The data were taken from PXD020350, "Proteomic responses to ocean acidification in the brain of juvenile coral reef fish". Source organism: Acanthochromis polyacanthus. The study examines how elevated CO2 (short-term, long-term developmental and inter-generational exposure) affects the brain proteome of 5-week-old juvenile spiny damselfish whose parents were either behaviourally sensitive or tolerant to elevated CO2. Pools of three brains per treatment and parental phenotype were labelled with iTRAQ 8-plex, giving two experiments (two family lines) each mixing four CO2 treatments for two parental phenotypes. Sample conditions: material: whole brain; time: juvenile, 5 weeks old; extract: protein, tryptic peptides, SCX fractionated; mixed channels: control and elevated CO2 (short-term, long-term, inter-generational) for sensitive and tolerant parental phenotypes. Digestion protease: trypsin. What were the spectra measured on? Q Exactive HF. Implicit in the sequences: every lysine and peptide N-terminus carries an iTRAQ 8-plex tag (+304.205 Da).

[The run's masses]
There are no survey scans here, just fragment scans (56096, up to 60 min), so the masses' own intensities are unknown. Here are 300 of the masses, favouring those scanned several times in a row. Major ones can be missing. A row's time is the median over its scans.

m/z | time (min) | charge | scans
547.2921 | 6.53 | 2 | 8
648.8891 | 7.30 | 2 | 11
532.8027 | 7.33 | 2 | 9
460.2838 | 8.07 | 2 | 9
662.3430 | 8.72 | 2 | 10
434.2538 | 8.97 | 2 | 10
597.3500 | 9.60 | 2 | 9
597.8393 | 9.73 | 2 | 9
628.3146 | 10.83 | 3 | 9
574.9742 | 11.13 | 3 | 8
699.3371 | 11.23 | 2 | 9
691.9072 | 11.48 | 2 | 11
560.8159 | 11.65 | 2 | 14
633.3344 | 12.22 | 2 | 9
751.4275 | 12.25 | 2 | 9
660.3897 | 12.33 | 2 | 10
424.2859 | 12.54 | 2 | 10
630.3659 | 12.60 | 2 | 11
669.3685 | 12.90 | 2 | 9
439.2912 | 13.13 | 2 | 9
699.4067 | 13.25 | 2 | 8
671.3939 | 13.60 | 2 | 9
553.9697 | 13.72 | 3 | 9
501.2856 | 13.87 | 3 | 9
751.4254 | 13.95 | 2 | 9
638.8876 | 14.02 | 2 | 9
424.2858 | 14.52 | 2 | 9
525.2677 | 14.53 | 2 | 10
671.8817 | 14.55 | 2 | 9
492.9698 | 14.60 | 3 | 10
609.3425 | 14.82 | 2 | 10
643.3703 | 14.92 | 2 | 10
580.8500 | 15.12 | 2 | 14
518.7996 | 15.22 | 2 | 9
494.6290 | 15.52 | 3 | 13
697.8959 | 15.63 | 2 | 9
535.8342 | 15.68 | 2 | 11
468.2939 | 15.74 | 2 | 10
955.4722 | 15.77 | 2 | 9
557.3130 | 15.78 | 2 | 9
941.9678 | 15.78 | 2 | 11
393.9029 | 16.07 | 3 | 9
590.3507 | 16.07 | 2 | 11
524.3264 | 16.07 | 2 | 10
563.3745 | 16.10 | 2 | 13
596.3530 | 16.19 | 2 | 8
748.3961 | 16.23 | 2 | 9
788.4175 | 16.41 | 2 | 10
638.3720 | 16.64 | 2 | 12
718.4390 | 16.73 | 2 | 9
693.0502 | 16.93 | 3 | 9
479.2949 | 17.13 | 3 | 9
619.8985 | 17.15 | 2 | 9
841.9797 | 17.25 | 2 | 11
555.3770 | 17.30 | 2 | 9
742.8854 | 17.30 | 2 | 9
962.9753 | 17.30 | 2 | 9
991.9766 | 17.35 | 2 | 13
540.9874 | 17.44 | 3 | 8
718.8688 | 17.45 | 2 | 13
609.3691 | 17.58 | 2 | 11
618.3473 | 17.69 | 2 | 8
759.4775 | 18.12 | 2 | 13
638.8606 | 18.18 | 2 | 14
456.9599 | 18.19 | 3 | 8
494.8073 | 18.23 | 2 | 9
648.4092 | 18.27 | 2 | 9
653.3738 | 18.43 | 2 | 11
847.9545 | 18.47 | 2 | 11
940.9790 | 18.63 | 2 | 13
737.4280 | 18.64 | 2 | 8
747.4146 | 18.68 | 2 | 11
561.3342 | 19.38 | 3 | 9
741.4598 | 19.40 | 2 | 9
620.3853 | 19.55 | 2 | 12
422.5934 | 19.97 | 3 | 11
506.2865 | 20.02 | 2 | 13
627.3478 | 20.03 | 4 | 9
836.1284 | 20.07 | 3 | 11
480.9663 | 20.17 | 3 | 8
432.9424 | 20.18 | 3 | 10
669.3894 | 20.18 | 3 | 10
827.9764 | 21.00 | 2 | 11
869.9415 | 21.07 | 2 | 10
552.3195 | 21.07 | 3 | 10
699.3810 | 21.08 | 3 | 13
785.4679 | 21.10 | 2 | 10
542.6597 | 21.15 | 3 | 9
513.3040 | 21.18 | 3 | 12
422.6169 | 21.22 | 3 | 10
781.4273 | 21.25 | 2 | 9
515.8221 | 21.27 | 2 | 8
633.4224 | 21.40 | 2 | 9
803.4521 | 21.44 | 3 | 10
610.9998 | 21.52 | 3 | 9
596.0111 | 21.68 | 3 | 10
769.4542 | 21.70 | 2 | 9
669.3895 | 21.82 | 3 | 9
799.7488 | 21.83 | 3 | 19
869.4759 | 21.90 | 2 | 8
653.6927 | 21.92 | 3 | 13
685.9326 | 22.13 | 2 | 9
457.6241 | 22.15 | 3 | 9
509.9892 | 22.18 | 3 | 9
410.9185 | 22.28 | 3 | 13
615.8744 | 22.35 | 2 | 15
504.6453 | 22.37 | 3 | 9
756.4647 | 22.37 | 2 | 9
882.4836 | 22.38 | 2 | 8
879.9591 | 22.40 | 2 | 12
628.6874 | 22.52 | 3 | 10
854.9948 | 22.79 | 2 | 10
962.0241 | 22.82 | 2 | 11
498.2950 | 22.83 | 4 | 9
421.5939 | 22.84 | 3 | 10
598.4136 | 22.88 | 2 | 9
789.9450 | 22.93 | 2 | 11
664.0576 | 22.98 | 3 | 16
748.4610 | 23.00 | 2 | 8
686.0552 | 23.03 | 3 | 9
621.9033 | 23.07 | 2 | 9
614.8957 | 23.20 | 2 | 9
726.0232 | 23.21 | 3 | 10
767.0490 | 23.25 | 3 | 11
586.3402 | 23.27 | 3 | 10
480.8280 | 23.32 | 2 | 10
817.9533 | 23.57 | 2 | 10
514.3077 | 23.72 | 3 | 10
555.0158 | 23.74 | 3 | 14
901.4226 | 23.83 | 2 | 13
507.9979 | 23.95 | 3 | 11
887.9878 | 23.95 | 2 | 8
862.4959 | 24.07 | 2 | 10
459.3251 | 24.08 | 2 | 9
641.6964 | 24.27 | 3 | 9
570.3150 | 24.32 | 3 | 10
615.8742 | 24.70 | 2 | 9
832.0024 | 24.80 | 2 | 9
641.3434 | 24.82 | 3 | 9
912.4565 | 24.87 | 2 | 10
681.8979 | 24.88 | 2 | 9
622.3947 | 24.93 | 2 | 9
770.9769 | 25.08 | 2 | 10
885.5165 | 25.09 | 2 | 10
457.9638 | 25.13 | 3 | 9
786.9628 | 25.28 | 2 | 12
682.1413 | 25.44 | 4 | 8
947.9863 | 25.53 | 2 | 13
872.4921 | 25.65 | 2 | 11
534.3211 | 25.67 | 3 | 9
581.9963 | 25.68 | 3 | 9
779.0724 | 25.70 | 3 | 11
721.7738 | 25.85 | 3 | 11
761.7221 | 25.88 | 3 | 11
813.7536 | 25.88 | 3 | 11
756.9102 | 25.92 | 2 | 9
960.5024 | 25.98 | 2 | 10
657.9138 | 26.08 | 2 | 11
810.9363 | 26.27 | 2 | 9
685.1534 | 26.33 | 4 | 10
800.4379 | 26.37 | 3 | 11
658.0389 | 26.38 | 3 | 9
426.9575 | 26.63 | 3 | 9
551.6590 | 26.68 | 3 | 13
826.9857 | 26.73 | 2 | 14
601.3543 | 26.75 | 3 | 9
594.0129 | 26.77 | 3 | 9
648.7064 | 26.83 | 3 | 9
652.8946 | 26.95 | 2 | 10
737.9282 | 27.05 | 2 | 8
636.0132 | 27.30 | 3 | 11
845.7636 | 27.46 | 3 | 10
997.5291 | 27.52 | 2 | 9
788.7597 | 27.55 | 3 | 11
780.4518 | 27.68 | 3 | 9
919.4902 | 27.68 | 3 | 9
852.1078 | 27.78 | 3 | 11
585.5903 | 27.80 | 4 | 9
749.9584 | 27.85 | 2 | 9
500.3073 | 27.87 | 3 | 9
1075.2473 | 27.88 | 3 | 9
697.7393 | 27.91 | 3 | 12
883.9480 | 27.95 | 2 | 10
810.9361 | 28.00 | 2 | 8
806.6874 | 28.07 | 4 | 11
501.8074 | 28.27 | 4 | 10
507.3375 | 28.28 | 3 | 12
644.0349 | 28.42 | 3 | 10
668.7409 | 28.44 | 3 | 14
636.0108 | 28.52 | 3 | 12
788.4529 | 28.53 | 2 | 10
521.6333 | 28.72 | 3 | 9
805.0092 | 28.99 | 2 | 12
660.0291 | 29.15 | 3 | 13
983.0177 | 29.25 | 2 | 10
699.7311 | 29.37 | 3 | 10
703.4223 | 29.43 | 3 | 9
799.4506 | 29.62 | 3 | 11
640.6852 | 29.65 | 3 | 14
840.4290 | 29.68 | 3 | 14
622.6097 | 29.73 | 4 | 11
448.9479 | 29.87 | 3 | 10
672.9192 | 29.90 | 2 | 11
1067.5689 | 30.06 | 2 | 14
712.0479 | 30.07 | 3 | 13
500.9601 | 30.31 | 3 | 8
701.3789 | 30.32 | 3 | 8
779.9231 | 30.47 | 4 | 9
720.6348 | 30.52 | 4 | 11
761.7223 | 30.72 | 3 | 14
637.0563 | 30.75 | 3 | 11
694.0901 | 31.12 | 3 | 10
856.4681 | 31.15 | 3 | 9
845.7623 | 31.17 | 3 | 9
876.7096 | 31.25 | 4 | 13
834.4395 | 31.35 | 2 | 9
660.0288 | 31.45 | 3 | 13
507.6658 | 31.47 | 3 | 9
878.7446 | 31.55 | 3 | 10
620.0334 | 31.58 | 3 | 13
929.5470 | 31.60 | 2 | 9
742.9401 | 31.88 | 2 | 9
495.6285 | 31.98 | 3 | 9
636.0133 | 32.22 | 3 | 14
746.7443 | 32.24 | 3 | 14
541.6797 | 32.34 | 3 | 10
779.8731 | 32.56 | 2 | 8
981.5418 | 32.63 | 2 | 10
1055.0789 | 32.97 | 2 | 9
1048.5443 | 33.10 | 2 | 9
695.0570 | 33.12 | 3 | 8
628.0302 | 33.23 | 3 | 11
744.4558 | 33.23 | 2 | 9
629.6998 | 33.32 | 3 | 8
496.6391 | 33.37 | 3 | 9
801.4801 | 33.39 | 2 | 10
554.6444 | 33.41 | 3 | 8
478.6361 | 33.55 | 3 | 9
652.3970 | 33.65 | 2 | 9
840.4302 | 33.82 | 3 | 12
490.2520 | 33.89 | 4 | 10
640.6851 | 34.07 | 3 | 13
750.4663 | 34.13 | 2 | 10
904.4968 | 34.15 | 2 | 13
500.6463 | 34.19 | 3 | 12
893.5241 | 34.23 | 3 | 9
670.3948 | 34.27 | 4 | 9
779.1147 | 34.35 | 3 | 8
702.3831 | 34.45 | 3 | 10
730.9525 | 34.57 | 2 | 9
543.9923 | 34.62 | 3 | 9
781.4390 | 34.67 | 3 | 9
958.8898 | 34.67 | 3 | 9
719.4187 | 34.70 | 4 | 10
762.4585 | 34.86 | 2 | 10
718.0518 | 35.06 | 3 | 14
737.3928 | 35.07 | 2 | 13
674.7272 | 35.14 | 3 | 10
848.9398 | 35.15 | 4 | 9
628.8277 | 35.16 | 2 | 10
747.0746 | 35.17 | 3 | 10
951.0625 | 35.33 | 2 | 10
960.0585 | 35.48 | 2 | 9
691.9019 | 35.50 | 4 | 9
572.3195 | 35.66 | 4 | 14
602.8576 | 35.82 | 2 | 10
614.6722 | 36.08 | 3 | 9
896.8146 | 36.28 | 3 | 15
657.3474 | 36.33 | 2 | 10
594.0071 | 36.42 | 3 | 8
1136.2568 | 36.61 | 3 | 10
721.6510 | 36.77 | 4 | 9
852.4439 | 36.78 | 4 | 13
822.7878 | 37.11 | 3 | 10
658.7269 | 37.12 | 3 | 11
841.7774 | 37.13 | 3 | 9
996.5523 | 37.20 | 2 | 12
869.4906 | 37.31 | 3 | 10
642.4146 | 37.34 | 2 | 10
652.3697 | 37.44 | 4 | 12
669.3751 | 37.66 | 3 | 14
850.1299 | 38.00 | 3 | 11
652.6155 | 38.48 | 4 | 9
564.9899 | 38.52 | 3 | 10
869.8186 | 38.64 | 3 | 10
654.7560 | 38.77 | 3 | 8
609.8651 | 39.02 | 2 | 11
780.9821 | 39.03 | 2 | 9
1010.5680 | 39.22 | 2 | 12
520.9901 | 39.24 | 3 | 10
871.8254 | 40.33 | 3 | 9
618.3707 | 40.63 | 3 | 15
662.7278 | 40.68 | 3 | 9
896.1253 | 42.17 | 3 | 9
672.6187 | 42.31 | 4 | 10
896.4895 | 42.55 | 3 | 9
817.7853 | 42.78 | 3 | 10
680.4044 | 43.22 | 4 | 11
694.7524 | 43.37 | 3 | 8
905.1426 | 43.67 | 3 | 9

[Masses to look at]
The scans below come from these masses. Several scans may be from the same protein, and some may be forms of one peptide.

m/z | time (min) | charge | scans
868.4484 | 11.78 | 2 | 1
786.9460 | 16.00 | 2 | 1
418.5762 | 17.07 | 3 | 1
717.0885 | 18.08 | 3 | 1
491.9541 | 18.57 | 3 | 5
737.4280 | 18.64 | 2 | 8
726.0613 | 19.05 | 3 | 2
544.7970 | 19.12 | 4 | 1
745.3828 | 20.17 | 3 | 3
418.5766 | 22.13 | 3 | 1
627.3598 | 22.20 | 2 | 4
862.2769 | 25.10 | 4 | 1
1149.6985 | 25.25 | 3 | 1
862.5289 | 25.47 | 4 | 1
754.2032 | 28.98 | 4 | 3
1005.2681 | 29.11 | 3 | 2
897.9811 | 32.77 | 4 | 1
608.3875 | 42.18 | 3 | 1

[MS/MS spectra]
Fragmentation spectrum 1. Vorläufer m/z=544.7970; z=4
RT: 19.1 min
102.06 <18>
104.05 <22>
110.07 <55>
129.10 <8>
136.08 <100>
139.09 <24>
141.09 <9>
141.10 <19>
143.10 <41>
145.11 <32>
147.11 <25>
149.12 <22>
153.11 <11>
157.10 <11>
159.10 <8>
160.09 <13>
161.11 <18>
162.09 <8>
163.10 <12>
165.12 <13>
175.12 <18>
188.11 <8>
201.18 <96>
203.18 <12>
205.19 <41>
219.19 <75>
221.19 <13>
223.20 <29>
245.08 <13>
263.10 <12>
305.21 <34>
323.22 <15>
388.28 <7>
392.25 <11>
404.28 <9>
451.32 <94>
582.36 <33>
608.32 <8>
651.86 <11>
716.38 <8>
Fragment annotation: {"451.32": "y1 +K", "582.36": "y2 +M", "392.25": "b1 +S", "608.32": "b3 +SE", "651.86": "b6²⁺ +KFD", "716.38": "b7²⁺ +E", "102.06": "imm. E", "104.05": "imm. M", "136.08": "imm. Y"}
Top candidate: SSEKFDEYMK (confidence 99%)
Source protein: Cellular retinoic acid-binding protein 1 (A0A3Q1FK93)

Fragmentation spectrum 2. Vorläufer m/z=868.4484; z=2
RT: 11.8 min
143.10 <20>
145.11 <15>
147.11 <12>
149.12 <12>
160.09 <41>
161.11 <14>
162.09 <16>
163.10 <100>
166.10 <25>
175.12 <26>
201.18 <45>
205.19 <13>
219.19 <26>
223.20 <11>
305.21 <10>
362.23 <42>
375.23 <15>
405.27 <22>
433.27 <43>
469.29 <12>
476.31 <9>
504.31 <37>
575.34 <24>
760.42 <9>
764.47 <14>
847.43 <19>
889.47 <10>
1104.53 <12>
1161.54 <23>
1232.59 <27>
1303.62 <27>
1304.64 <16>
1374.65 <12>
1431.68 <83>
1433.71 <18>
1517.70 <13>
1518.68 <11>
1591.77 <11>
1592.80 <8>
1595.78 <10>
Fragment annotation: {"175.12": "y1 +R", "375.23": "y3 +LS", "847.43": "y7", "1104.53": "y10 +GAE", "1161.54": "y11 +G", "1232.59": "y12 +A", "1303.62": "y13 +A", "1374.65": "y14 +A", "362.23": "b1 +G", "433.27": "b2 +A", "504.31": "b3 +A", "575.34": "b4 +A", "760.42": "b7 +GGA", "889.47": "b8 +E", "405.27": "a2", "476.31": "a3", "305.21": "whole tag"}
Top candidate: GAAAGGAESQQELSR (confidence 99%)
Source protein: non-specific serine/threonine protein kinase (A0A3Q1HFI7)

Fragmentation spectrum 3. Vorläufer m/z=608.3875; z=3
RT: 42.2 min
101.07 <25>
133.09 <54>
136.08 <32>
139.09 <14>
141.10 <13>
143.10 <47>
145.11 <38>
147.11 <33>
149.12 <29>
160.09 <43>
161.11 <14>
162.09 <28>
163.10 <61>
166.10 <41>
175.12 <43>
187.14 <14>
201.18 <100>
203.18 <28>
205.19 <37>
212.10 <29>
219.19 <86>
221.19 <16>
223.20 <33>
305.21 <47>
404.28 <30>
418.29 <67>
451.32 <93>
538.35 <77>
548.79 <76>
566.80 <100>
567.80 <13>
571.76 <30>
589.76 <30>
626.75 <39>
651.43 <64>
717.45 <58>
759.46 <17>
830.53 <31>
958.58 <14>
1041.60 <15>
Fragment annotation: {"451.32": "y1 +K", "538.35": "y2 +S", "651.43": "y3 +L", "418.29": "b1 +I", "717.45": "b4 +LEG", "830.53": "b5 +L", "958.58": "b6 +Q", "1041.60": "b7-H2O", "101.07": "imm. Q"}
Top candidate: ILEGLQTILSK (confidence 99%)
Source protein: non-specific serine/threonine protein kinase (A0A3Q1HFI7)

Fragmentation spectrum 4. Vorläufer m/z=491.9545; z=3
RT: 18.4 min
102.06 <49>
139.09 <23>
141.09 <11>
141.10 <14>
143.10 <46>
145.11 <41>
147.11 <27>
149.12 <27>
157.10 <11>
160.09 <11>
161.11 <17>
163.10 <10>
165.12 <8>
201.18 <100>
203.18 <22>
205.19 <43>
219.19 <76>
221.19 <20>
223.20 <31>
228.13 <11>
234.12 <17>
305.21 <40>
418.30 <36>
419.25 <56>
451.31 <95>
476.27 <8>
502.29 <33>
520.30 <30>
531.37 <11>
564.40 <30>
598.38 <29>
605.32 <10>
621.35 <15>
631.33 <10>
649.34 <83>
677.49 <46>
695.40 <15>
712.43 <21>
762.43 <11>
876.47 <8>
Fragment annotation: {"451.31": "y1 +K", "598.38": "y2 +F", "712.43": "y3 +N", "419.25": "b1 +N", "520.30": "b2 +T", "649.34": "b3 +E", "762.43": "b4 +I", "876.47": "b5 +N", "695.40": "y3-NH3", "502.29": "b2-H2O", "631.33": "b3-H2O", "621.35": "a3", "102.06": "imm. E", "305.21": "whole tag"}
Top candidate: NTEINFK (confidence 99%)
Source protein: Cellular retinoic acid-binding protein 1 (A0A3Q1FK93)

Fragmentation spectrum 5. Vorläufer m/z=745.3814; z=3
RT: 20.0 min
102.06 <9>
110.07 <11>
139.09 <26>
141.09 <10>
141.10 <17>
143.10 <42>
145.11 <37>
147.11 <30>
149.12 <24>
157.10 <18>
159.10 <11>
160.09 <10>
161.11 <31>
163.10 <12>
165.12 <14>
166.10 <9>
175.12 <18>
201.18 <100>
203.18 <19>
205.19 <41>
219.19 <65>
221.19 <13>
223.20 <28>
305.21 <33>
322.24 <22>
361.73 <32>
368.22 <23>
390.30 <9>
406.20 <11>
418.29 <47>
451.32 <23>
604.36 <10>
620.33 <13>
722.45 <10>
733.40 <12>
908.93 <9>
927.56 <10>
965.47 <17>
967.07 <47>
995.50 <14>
Fragment annotation: {"451.32": "y1 +K", "722.45": "y3 +DR", "361.73": "y3²⁺", "620.33": "y8²⁺", "908.93": "y13²⁺", "418.29": "b1 +L", "604.36": "b3 +GE", "733.40": "b4 +E", "995.50": "b6 +FD", "390.30": "a1", "102.06": "imm. E", "305.21": "whole tag"}
Top candidate: LGEEFDETTADDRK (confidence 90%)
Source protein: Cellular retinoic acid-binding protein 1 (A0A3Q1FK93)

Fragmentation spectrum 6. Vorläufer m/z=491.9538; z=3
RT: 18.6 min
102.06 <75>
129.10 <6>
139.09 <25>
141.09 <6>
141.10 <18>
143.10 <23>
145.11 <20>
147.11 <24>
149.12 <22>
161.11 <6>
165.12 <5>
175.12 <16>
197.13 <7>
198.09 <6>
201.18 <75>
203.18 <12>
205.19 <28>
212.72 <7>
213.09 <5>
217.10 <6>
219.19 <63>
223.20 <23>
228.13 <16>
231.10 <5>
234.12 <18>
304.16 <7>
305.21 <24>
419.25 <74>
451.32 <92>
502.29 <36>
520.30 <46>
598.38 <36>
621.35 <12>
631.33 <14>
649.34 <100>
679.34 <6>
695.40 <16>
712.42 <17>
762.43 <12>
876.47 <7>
Same precursor as scan 4 and at about the same time. The peaks in common include scan 4's b1, b2, b3, b4, b5, y1, y2 and y3.
Fragment annotation: {"451.32": "y1 +K", "598.38": "y2 +F", "712.42": "y3 +N", "419.25": "b1 +N", "520.30": "b2 +T", "649.34": "b3 +E", "762.43": "b4 +I", "876.47": "b5 +N", "695.40": "y3-NH3", "502.29": "b2-H2O", "631.33": "b3-H2O", "621.35": "a3", "213.09": "int(TE-H2O)", "228.13": "int(IN)", "231.10": "int(TE)", "102.06": "imm. E", "305.21": "whole tag"}
Top candidate: NTEINFK (confidence 99%)
Source protein: Cellular retinoic acid-binding protein 1 (A0A3Q1FK93)

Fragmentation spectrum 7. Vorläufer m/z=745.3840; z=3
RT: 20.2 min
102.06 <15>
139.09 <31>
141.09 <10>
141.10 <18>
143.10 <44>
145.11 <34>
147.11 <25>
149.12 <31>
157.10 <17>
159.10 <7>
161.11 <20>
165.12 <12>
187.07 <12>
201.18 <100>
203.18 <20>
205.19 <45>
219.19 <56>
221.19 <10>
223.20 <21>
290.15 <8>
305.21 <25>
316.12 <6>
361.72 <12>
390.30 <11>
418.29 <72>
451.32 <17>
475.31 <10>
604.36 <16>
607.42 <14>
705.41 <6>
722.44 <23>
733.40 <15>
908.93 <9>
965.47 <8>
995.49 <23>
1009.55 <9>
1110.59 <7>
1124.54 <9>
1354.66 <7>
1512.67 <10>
The same precursor as scan 5 and at about the same time. Shared peaks include that scan's b1, b3, b4, b6, y1, y3, y3²⁺ and y13²⁺.
Fragment annotation: {"451.32": "y1 +K", "607.42": "y2 +R", "722.44": "y3 +D", "361.72": "y3²⁺", "1009.55": "y6 +TAD", "1110.59": "y7 +T", "1354.66": "y9 +DE", "908.93": "y13²⁺", "418.29": "b1 +L", "475.31": "b2 +G", "604.36": "b3 +E", "733.40": "b4 +E", "995.49": "b6 +FD", "1124.54": "b7 +E", "1512.67": "b11", "705.41": "y3-NH3", "390.30": "a1", "102.06": "imm. E", "305.21": "whole tag"}
Top candidate: LGEEFDETTADDRK (confidence 99%)
Source protein: Cellular retinoic acid-binding protein 1 (A0A3Q1FK93)

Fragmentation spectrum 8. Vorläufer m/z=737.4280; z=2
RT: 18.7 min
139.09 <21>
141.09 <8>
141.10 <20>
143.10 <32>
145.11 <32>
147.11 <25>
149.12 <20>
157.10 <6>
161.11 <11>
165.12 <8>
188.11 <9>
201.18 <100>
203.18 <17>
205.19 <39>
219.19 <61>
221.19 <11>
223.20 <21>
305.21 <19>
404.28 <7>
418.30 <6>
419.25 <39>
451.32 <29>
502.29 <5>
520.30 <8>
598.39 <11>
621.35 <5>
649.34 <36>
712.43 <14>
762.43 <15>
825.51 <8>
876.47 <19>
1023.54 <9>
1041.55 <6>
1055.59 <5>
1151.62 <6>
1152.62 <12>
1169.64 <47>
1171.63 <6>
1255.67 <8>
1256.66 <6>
The same neutral mass as scan 4, at another charge and at about the same time. Shared peaks include scan 4's b1, b2, b3, b4, b5, y1, y2 and y3.
Fragment annotation: {"451.32": "y1 +K", "598.39": "y2 +F", "712.43": "y3 +N", "825.51": "y4 +I", "419.25": "b1 +N", "520.30": "b2 +T", "649.34": "b3 +E", "762.43": "b4 +I", "876.47": "b5 +N", "1023.54": "b6 +F", "502.29": "b2-H2O", "621.35": "a3", "305.21": "whole tag"}
Top candidate: NTEINFK (confidence 99%)
Source protein: Cellular retinoic acid-binding protein 1 (A0A3Q1FK93)

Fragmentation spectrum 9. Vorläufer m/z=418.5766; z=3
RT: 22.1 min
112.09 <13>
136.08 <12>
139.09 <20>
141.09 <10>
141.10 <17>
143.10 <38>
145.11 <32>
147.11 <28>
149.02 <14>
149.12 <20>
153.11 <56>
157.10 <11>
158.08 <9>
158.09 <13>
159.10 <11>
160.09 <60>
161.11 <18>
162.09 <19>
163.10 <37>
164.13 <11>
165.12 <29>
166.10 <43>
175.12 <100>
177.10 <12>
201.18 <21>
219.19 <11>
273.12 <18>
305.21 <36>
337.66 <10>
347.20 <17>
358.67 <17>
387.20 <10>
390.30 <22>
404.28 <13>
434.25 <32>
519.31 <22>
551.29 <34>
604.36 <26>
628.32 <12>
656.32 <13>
Fragment annotation: {"175.12": "y1 +R", "347.20": "y3 +AT", "551.29": "y5 +GF", "434.25": "b1 +E", "604.36": "b3 +LG", "158.09": "y1-NH3", "112.09": "imm. R-NH3", "305.21": "whole tag"}
Top candidate: ELGVGFATR (confidence 99%)
Source protein: Cellular retinoic acid-binding protein 1 (A0A3Q1FK93)

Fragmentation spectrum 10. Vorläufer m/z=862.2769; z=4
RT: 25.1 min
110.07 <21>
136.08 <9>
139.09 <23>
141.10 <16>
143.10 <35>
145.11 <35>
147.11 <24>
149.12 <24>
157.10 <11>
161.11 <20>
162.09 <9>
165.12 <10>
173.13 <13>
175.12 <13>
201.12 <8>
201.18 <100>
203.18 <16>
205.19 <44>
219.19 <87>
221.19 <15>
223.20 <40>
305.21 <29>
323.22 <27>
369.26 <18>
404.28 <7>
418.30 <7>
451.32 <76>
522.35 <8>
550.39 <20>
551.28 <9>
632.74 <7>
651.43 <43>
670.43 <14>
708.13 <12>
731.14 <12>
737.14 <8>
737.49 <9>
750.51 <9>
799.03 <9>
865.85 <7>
Fragment annotation: {"451.32": "y1 +K", "550.39": "y2 +V", "651.43": "y3 +T", "750.51": "y4 +V", "369.26": "b1²⁺ +K", "799.03": "b7²⁺", "632.74": "b10³⁺ +PTT", "670.43": "b11³⁺ +I", "708.13": "b12³⁺ +I", "737.14": "b13³⁺ +S", "865.85": "b17³⁺", "305.21": "whole tag"}
Top candidate: KIGGVTKPTTIISVDGDTVTVK (confidence 99%)
Source protein: Cellular retinoic acid-binding protein 1 (A0A3Q1FK93)

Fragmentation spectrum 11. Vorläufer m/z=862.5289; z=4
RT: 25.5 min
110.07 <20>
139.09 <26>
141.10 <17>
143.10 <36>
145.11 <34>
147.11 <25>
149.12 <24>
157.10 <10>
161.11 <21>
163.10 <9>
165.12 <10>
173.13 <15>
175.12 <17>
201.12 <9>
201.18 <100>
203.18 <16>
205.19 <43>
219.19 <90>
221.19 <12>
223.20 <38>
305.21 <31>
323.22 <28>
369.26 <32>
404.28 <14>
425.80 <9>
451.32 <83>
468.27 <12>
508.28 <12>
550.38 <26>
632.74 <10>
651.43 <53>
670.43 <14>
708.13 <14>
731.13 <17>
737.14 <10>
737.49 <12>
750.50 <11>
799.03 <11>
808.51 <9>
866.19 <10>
Fragment annotation: {"451.32": "y1 +K", "550.38": "y2 +V", "651.43": "y3 +T", "750.50": "y4 +V", "369.26": "b1²⁺ +K", "425.80": "b2²⁺ +I", "799.03": "b7²⁺", "632.74": "b10³⁺ +PTT", "670.43": "b11³⁺ +I", "708.13": "b12³⁺ +I", "737.14": "b13³⁺ +S", "808.51": "b15³⁺ +VD", "305.21": "whole tag"}
Top candidate: KIGGVTKPTTIISVDGDTVTVK as its M+1 isotope (confidence 99%)
Source protein: Cellular retinoic acid-binding protein 1 (A0A3Q1FK93)

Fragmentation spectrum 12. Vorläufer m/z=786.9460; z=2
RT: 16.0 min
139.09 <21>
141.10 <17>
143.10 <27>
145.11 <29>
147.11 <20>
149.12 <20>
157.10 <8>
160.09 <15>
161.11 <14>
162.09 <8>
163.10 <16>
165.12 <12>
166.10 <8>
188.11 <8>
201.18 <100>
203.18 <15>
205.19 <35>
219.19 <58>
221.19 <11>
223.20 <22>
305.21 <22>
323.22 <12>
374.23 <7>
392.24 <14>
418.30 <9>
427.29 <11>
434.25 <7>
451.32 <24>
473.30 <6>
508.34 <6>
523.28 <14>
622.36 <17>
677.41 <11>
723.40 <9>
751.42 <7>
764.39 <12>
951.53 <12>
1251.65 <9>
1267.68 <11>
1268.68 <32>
Fragment annotation: {"451.32": "y1 +K", "508.34": "y2 +G", "751.42": "y4 +EN", "392.24": "b1 +S", "523.28": "b2 +M", "622.36": "b3 +V", "723.40": "b4 +T", "951.53": "b6 +VE", "305.21": "whole tag"}
Top candidate: SMVTVENGK (confidence 90%)
Source protein: Cellular retinoic acid-binding protein 1 (A0A3Q1FK93)

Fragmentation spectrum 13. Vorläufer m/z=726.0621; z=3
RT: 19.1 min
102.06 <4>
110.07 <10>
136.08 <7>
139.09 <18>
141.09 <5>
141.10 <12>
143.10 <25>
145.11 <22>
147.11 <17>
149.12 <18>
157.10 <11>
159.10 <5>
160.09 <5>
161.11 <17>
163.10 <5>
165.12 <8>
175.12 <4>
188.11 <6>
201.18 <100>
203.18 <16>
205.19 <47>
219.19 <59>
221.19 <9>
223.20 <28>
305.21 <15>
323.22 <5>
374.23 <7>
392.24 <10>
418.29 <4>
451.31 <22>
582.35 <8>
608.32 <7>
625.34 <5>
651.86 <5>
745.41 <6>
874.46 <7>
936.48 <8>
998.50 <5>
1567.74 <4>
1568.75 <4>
The same neutral mass as scan 1, at another charge and at about the same time. The peaks in common include that scan's b1, b3, b6²⁺, y1 and y2.
Fragment annotation: {"451.31": "y1 +K", "582.35": "y2 +M", "745.41": "y3 +Y", "874.46": "y4 +E", "392.24": "b1 +S", "608.32": "b3 +SE", "651.86": "b6²⁺ +KFD", "102.06": "imm. E", "136.08": "imm. Y", "305.21": "whole tag"}
Top candidate: SSEKFDEYMK (confidence 90%)
Source protein: Cellular retinoic acid-binding protein 1 (A0A3Q1FK93)

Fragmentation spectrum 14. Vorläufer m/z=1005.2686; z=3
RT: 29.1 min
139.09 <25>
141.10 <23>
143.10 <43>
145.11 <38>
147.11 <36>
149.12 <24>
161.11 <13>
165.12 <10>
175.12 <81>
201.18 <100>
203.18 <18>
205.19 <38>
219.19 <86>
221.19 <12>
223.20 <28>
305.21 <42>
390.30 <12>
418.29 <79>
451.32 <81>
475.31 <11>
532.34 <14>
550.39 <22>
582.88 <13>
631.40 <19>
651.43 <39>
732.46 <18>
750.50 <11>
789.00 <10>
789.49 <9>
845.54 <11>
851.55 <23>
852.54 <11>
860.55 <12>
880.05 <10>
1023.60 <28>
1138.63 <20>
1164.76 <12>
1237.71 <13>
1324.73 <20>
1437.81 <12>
Compared with scan 10, this peptide measures about 432.29 Da lighter. Recurring here: scan 10's y1, y2, y3 and y4. Shifted by that mass, divided by the ion's charge: scan 10's b7²⁺ to 582.88 (b6²⁺ here).
Fragment annotation: {"451.32": "y1 +K", "550.39": "y2 +V", "651.43": "y3 +T", "750.50": "y4 +V", "851.55": "y5 +T", "1023.60": "y7 +GD", "1138.63": "y8 +D", "1237.71": "y9 +V", "1324.73": "y10 +S", "1437.81": "y11 +I", "418.29": "b1 +I", "475.31": "b2 +G", "532.34": "b3 +G", "631.40": "b4 +V", "732.46": "b5 +T", "1164.76": "b6 +K", "582.88": "b6²⁺", "789.00": "b10²⁺", "845.54": "b11²⁺ +I", "880.05": "b12-H2O²⁺", "390.30": "a1", "305.21": "whole tag"}
Top candidate: IGGVTKPTTIISVDGDTVTVK (confidence 99%)
Source protein: Cellular retinoic acid-binding protein 1 (A0A3Q1FK93)

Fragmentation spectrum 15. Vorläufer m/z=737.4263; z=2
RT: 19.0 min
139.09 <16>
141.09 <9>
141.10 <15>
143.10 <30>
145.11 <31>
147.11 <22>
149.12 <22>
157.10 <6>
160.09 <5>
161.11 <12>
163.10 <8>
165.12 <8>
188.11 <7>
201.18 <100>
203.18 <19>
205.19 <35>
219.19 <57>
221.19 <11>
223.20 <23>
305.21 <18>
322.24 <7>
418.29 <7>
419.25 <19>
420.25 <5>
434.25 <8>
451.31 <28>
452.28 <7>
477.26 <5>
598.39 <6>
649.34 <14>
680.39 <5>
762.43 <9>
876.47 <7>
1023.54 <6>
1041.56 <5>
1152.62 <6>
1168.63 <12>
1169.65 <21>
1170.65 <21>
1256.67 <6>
The same neutral mass as scan 6, in a different charge state and at about the same time. The peaks in common include scan 6's b1, b3, b4, b5, y1 and y2.
Fragment annotation: {"451.31": "y1 +K", "598.39": "y2 +F", "419.25": "b1 +N", "649.34": "b3 +TE", "762.43": "b4 +I", "876.47": "b5 +N", "1023.54": "b6 +F", "305.21": "whole tag"}
Top candidate: NTEINFK (confidence 90%)
Source protein: Cellular retinoic acid-binding protein 1 (A0A3Q1FK93)

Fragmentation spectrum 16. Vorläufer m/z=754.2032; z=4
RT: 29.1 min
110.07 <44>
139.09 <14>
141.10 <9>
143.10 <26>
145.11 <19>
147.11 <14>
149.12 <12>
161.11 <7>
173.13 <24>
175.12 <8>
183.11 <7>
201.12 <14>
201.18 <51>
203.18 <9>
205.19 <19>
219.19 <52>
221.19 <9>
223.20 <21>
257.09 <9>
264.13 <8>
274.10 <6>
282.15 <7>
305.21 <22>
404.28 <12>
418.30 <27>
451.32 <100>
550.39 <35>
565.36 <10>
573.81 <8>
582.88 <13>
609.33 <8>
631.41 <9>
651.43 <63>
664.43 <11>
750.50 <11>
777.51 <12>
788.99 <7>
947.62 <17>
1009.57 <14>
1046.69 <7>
Same neutral mass as scan 14, in a different charge state and at about the same time. Recurring here: scan 14's b1, b4, b6²⁺, b10²⁺, y1, y2, y3 and y4.
Fragment annotation: {"451.32": "y1 +K", "550.39": "y2 +V", "651.43": "y3 +T", "750.50": "y4 +V", "418.30": "b1 +I", "631.41": "b4 +GGV", "582.88": "b6²⁺ +TK", "788.99": "b10²⁺", "274.10": "int(GDT)", "305.21": "whole tag"}
Top candidate: IGGVTKPTTIISVDGDTVTVK (confidence 90%)
Source protein: Cellular retinoic acid-binding protein 1 (A0A3Q1FK93)

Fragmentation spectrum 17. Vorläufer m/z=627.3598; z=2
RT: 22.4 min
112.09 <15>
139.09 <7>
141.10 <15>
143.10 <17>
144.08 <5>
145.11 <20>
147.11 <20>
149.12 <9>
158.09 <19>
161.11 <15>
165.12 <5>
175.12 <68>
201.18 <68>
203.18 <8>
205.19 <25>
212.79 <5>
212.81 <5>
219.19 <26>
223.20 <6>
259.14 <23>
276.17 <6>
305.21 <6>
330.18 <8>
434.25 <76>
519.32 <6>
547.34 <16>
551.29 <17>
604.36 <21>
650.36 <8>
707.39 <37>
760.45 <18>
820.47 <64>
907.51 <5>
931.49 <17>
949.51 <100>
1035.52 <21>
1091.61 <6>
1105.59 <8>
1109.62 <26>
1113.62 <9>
The same neutral mass as scan 9, at another charge and at about the same time. Recurring here: scan 9's b1, b3, y1 and y5.
Fragment annotation: {"175.12": "y1 +R", "276.17": "y2 +T", "551.29": "y5 +GFA", "650.36": "y6 +V", "707.39": "y7 +G", "820.47": "y8 +L", "434.25": "b1 +E", "547.34": "b2 +L", "604.36": "b3 +G", "760.45": "b5 +VG", "907.51": "b6 +F", "158.09": "y1-NH3", "259.14": "y2-NH3", "330.18": "y3-NH3", "112.09": "imm. R-NH3"}
Top candidate: ELGVGFATR (confidence 99%)
Source protein: Cellular retinoic acid-binding protein 1 (A0A3Q1FK93)

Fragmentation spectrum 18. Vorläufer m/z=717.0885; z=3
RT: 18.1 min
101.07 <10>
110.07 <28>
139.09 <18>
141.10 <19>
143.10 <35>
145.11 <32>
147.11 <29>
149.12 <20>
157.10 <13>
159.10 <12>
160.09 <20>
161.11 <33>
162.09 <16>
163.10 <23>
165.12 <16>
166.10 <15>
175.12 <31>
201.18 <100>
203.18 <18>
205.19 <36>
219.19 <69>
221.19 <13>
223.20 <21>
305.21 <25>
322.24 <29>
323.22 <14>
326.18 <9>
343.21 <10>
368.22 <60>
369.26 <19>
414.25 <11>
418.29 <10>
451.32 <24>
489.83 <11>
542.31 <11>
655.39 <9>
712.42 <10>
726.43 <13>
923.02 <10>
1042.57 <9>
Fragment annotation: {"175.12": "y1 +R", "343.21": "y3 +PA", "414.25": "y4 +A", "542.31": "y5 +Q", "655.39": "y6 +L", "726.43": "y7 +A", "1042.57": "y10 +STQ", "369.26": "b1²⁺ +K", "489.83": "b3²⁺ +LQ", "712.42": "b7²⁺", "326.18": "y3-NH3", "101.07": "imm. Q", "305.21": "whole tag"}
Top candidate: KLQESTQALQAPAR (confidence 99%)
Source protein: non-specific serine/threonine protein kinase (A0A3Q1HFI7)

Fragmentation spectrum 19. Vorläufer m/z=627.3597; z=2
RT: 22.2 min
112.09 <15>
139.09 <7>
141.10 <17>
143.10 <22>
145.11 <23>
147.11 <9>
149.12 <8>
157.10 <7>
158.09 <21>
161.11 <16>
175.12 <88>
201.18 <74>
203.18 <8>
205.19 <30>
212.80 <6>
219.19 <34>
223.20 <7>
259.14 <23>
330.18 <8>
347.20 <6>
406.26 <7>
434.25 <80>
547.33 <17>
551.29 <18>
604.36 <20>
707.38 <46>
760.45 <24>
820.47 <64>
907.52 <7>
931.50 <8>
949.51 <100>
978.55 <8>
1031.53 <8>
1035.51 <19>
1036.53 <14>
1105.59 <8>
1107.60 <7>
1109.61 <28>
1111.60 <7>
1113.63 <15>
Same precursor as scan 17 and at about the same time. The peaks in common include that scan's b2, b3, b5, b6, y1, y5, y7 and y8.
Fragment annotation: {"175.12": "y1 +R", "347.20": "y3 +AT", "551.29": "y5 +GF", "707.38": "y7 +GV", "820.47": "y8 +L", "434.25": "b1 +E", "547.33": "b2 +L", "604.36": "b3 +G", "760.45": "b5 +VG", "907.52": "b6 +F", "978.55": "b7 +A", "158.09": "y1-NH3", "259.14": "y2-NH3", "330.18": "y3-NH3", "406.26": "a1", "157.10": "int(GV)", "112.09": "imm. R-NH3"}
Top candidate: ELGVGFATR (confidence 99%)
Source protein: Cellular retinoic acid-binding protein 1 (A0A3Q1FK93)

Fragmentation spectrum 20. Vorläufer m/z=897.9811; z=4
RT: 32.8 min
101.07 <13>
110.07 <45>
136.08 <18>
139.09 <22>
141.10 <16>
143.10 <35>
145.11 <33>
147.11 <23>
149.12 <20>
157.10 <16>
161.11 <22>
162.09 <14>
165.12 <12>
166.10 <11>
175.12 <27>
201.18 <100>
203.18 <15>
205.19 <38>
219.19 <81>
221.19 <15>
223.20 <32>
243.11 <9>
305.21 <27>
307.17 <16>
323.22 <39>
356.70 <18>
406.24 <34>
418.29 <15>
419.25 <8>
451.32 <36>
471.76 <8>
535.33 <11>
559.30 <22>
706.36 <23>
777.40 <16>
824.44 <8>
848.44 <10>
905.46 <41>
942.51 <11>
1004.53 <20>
Fragment annotation: -
Top candidate: no confident match

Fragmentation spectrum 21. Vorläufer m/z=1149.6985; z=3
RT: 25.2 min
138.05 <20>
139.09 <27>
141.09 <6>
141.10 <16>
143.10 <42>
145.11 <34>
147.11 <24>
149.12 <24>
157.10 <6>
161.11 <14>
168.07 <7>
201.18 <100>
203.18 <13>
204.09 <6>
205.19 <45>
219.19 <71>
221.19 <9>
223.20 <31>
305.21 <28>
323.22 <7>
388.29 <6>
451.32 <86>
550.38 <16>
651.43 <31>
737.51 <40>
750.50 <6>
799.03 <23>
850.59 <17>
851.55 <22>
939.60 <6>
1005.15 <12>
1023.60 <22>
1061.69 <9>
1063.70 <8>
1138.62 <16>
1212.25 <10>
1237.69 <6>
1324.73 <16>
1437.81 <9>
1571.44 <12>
Fragment annotation: {"451.32": "y1 +K", "550.38": "y2 +V", "651.43": "y3 +T", "750.50": "y4 +V", "851.55": "y5 +T", "1023.60": "y7 +GD", "1138.62": "y8 +D", "1237.69": "y9 +V", "1324.73": "y10 +S", "1437.81": "y11 +I", "737.51": "b1 +K", "850.59": "b2 +I", "1063.70": "b5 +GGV", "799.03": "b7²⁺ +TK", "1005.15": "b11²⁺", "1061.69": "b12²⁺ +I", "1212.25": "b15²⁺ +SVD", "939.60": "b10-H2O²⁺", "305.21": "whole tag"}
Top candidate: KIGGVTKPTTIISVDGDTVTVK as its M+1 isotope (confidence 99%)
Source protein: Cellular retinoic acid-binding protein 1 (A0A3Q1FK93)

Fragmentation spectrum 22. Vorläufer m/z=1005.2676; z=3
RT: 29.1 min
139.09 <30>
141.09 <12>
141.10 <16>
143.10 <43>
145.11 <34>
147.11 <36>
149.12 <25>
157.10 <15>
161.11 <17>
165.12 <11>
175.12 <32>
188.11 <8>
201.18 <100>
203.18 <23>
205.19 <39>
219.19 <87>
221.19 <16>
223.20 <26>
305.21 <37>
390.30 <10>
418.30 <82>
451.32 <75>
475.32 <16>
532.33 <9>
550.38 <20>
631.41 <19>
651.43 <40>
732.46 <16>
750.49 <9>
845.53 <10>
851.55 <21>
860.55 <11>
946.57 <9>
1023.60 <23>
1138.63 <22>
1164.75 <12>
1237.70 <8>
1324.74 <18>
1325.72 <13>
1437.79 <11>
The same neutral mass as scan 16, at another charge and at about the same time. Recurring here: scan 16's b1, b4, y1, y2, y3 and y4.
Fragment annotation: {"451.32": "y1 +K", "550.38": "y2 +V", "651.43": "y3 +T", "750.49": "y4 +V", "851.55": "y5 +T", "1023.60": "y7 +GD", "1138.63": "y8 +D", "1237.70": "y9 +V", "1324.74": "y10 +S", "1437.79": "y11 +I", "418.30": "b1 +I", "475.32": "b2 +G", "532.33": "b3 +G", "631.41": "b4 +V", "732.46": "b5 +T", "1164.75": "b6 +K", "845.53": "b11²⁺", "390.30": "a1", "305.21": "whole tag"}
Top candidate: IGGVTKPTTIISVDGDTVTVK (confidence 99%)
Source protein: Cellular retinoic acid-binding protein 1 (A0A3Q1FK93)

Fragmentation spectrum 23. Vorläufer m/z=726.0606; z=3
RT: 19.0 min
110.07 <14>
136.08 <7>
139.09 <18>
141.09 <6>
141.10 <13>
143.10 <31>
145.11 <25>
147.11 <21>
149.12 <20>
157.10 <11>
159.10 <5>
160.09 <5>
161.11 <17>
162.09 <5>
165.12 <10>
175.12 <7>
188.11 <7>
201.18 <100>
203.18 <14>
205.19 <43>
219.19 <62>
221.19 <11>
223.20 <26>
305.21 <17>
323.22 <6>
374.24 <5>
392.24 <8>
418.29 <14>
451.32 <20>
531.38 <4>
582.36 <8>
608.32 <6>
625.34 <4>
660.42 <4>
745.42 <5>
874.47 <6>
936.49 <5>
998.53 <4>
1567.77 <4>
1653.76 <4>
Same neutral mass as scan 1, at another charge and at about the same time. Recurring here: scan 1's b1, b3, y1 and y2.
Fragment annotation: {"451.32": "y1 +K", "582.36": "y2 +M", "745.42": "y3 +Y", "874.47": "y4 +E", "392.24": "b1 +S", "608.32": "b3 +SE", "136.08": "imm. Y", "305.21": "whole tag"}
Top candidate: SSEKFDEYMK (confidence 90%)
Source protein: Cellular retinoic acid-binding protein 1 (A0A3Q1FK93)

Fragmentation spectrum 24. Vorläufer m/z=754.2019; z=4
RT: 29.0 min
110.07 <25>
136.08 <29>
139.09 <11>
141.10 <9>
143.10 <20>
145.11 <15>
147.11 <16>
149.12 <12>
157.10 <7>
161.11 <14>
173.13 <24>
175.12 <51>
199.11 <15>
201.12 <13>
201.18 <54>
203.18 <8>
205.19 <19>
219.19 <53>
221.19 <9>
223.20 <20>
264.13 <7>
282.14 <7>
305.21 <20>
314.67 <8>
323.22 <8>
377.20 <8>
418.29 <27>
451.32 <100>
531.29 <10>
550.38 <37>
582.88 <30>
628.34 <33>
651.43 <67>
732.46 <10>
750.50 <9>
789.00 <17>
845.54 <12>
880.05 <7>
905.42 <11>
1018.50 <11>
The same neutral mass as scan 22, in a different charge state and at about the same time. The peaks in common include scan 22's b1, b5, b11²⁺, y1, y2, y3 and y4.
Fragment annotation: {"451.32": "y1 +K", "550.38": "y2 +V", "651.43": "y3 +T", "750.50": "y4 +V", "418.29": "b1 +I", "732.46": "b5", "582.88": "b6²⁺ +K", "789.00": "b10²⁺", "845.54": "b11²⁺ +I", "880.05": "b12-H2O²⁺", "305.21": "whole tag"}
Top candidate: IGGVTKPTTIISVDGDTVTVK (confidence 90%)
Source protein: Cellular retinoic acid-binding protein 1 (A0A3Q1FK93)

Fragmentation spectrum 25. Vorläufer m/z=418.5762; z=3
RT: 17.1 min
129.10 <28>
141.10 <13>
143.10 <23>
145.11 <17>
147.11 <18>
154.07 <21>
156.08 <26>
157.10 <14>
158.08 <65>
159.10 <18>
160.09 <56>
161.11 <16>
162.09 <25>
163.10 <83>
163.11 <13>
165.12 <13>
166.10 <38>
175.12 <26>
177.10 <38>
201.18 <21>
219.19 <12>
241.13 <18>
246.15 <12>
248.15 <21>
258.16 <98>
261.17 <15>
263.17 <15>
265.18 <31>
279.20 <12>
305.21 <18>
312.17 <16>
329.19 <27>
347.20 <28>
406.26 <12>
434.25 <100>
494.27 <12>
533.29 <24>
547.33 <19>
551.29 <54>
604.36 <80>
The same precursor as scan 9, but 5 min earlier. The peaks in common include scan 9's b1, b3, y1, y3 and y5.
Fragment annotation: {"175.12": "y1 +R", "347.20": "y3 +AT", "494.27": "y4 +F", "551.29": "y5 +G", "434.25": "b1 +E", "547.33": "b2 +L", "604.36": "b3 +G", "258.16": "y2-H2O", "329.19": "y3-H2O", "533.29": "y5-H2O", "406.26": "a1", "129.10": "int(GV-CO)", "157.10": "int(GV)", "305.21": "whole tag"}
Top candidate: ELGVGFATR (confidence 99%)
Source protein: Cellular retinoic acid-binding protein 1 (A0A3Q1FK93)

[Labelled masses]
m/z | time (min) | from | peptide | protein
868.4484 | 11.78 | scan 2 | GAAAGGAESQQELSR | non-specific serine/threonine protein kinase (A0A3Q1HFI7)
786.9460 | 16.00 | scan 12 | SMVTVENGK | Cellular retinoic acid-binding protein 1 (A0A3Q1FK93)
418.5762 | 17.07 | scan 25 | ELGVGFATR | Cellular retinoic acid-binding protein 1 (A0A3Q1FK93)
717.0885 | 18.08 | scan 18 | KLQESTQALQAPAR | non-specific serine/threonine protein kinase (A0A3Q1HFI7)
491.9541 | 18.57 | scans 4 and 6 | NTEINFK | Cellular retinoic acid-binding protein 1 (A0A3Q1FK93)
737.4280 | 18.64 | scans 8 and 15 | NTEINFK | Cellular retinoic acid-binding protein 1 (A0A3Q1FK93)
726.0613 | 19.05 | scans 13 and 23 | SSEKFDEYMK | Cellular retinoic acid-binding protein 1 (A0A3Q1FK93)
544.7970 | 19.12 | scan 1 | SSEKFDEYMK | Cellular retinoic acid-binding protein 1 (A0A3Q1FK93)
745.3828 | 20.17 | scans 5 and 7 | LGEEFDETTADDRK | Cellular retinoic acid-binding protein 1 (A0A3Q1FK93)
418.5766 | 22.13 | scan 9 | ELGVGFATR | Cellular retinoic acid-binding protein 1 (A0A3Q1FK93)
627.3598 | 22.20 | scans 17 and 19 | ELGVGFATR | Cellular retinoic acid-binding protein 1 (A0A3Q1FK93)
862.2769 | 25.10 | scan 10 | KIGGVTKPTTIISVDGDTVTVK | Cellular retinoic acid-binding protein 1 (A0A3Q1FK93)
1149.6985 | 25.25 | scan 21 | KIGGVTKPTTIISVDGDTVTVK as its M+1 isotope | Cellular retinoic acid-binding protein 1 (A0A3Q1FK93)
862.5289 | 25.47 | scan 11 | KIGGVTKPTTIISVDGDTVTVK as its M+1 isotope | Cellular retinoic acid-binding protein 1 (A0A3Q1FK93)
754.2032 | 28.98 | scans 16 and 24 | IGGVTKPTTIISVDGDTVTVK | Cellular retinoic acid-binding protein 1 (A0A3Q1FK93)
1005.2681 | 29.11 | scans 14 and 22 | IGGVTKPTTIISVDGDTVTVK | Cellular retinoic acid-binding protein 1 (A0A3Q1FK93)
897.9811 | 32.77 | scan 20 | unlabelled | -
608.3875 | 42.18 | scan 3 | ILEGLQTILSK | non-specific serine/threonine protein kinase (A0A3Q1HFI7)

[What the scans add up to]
- Scans 1, 4, 5, 6, 7, 8, 9, 10, 11, 12, 13, 14, 15, 16, 17, 19, 21, 22, 23, 24 and 25: 7 peptides of Cellular retinoic acid-binding protein 1 (A0A3Q1FK93). These scans cover residues 13-53, 60-80 and 83-91 of its 133 residues.
- Scans 2, 3 and 18: 3 peptides of non-specific serine/threonine protein kinase (A0A3Q1HFI7). These scans cover residues 455-468, 662-676 and 1215-1225 of its 1713 residues.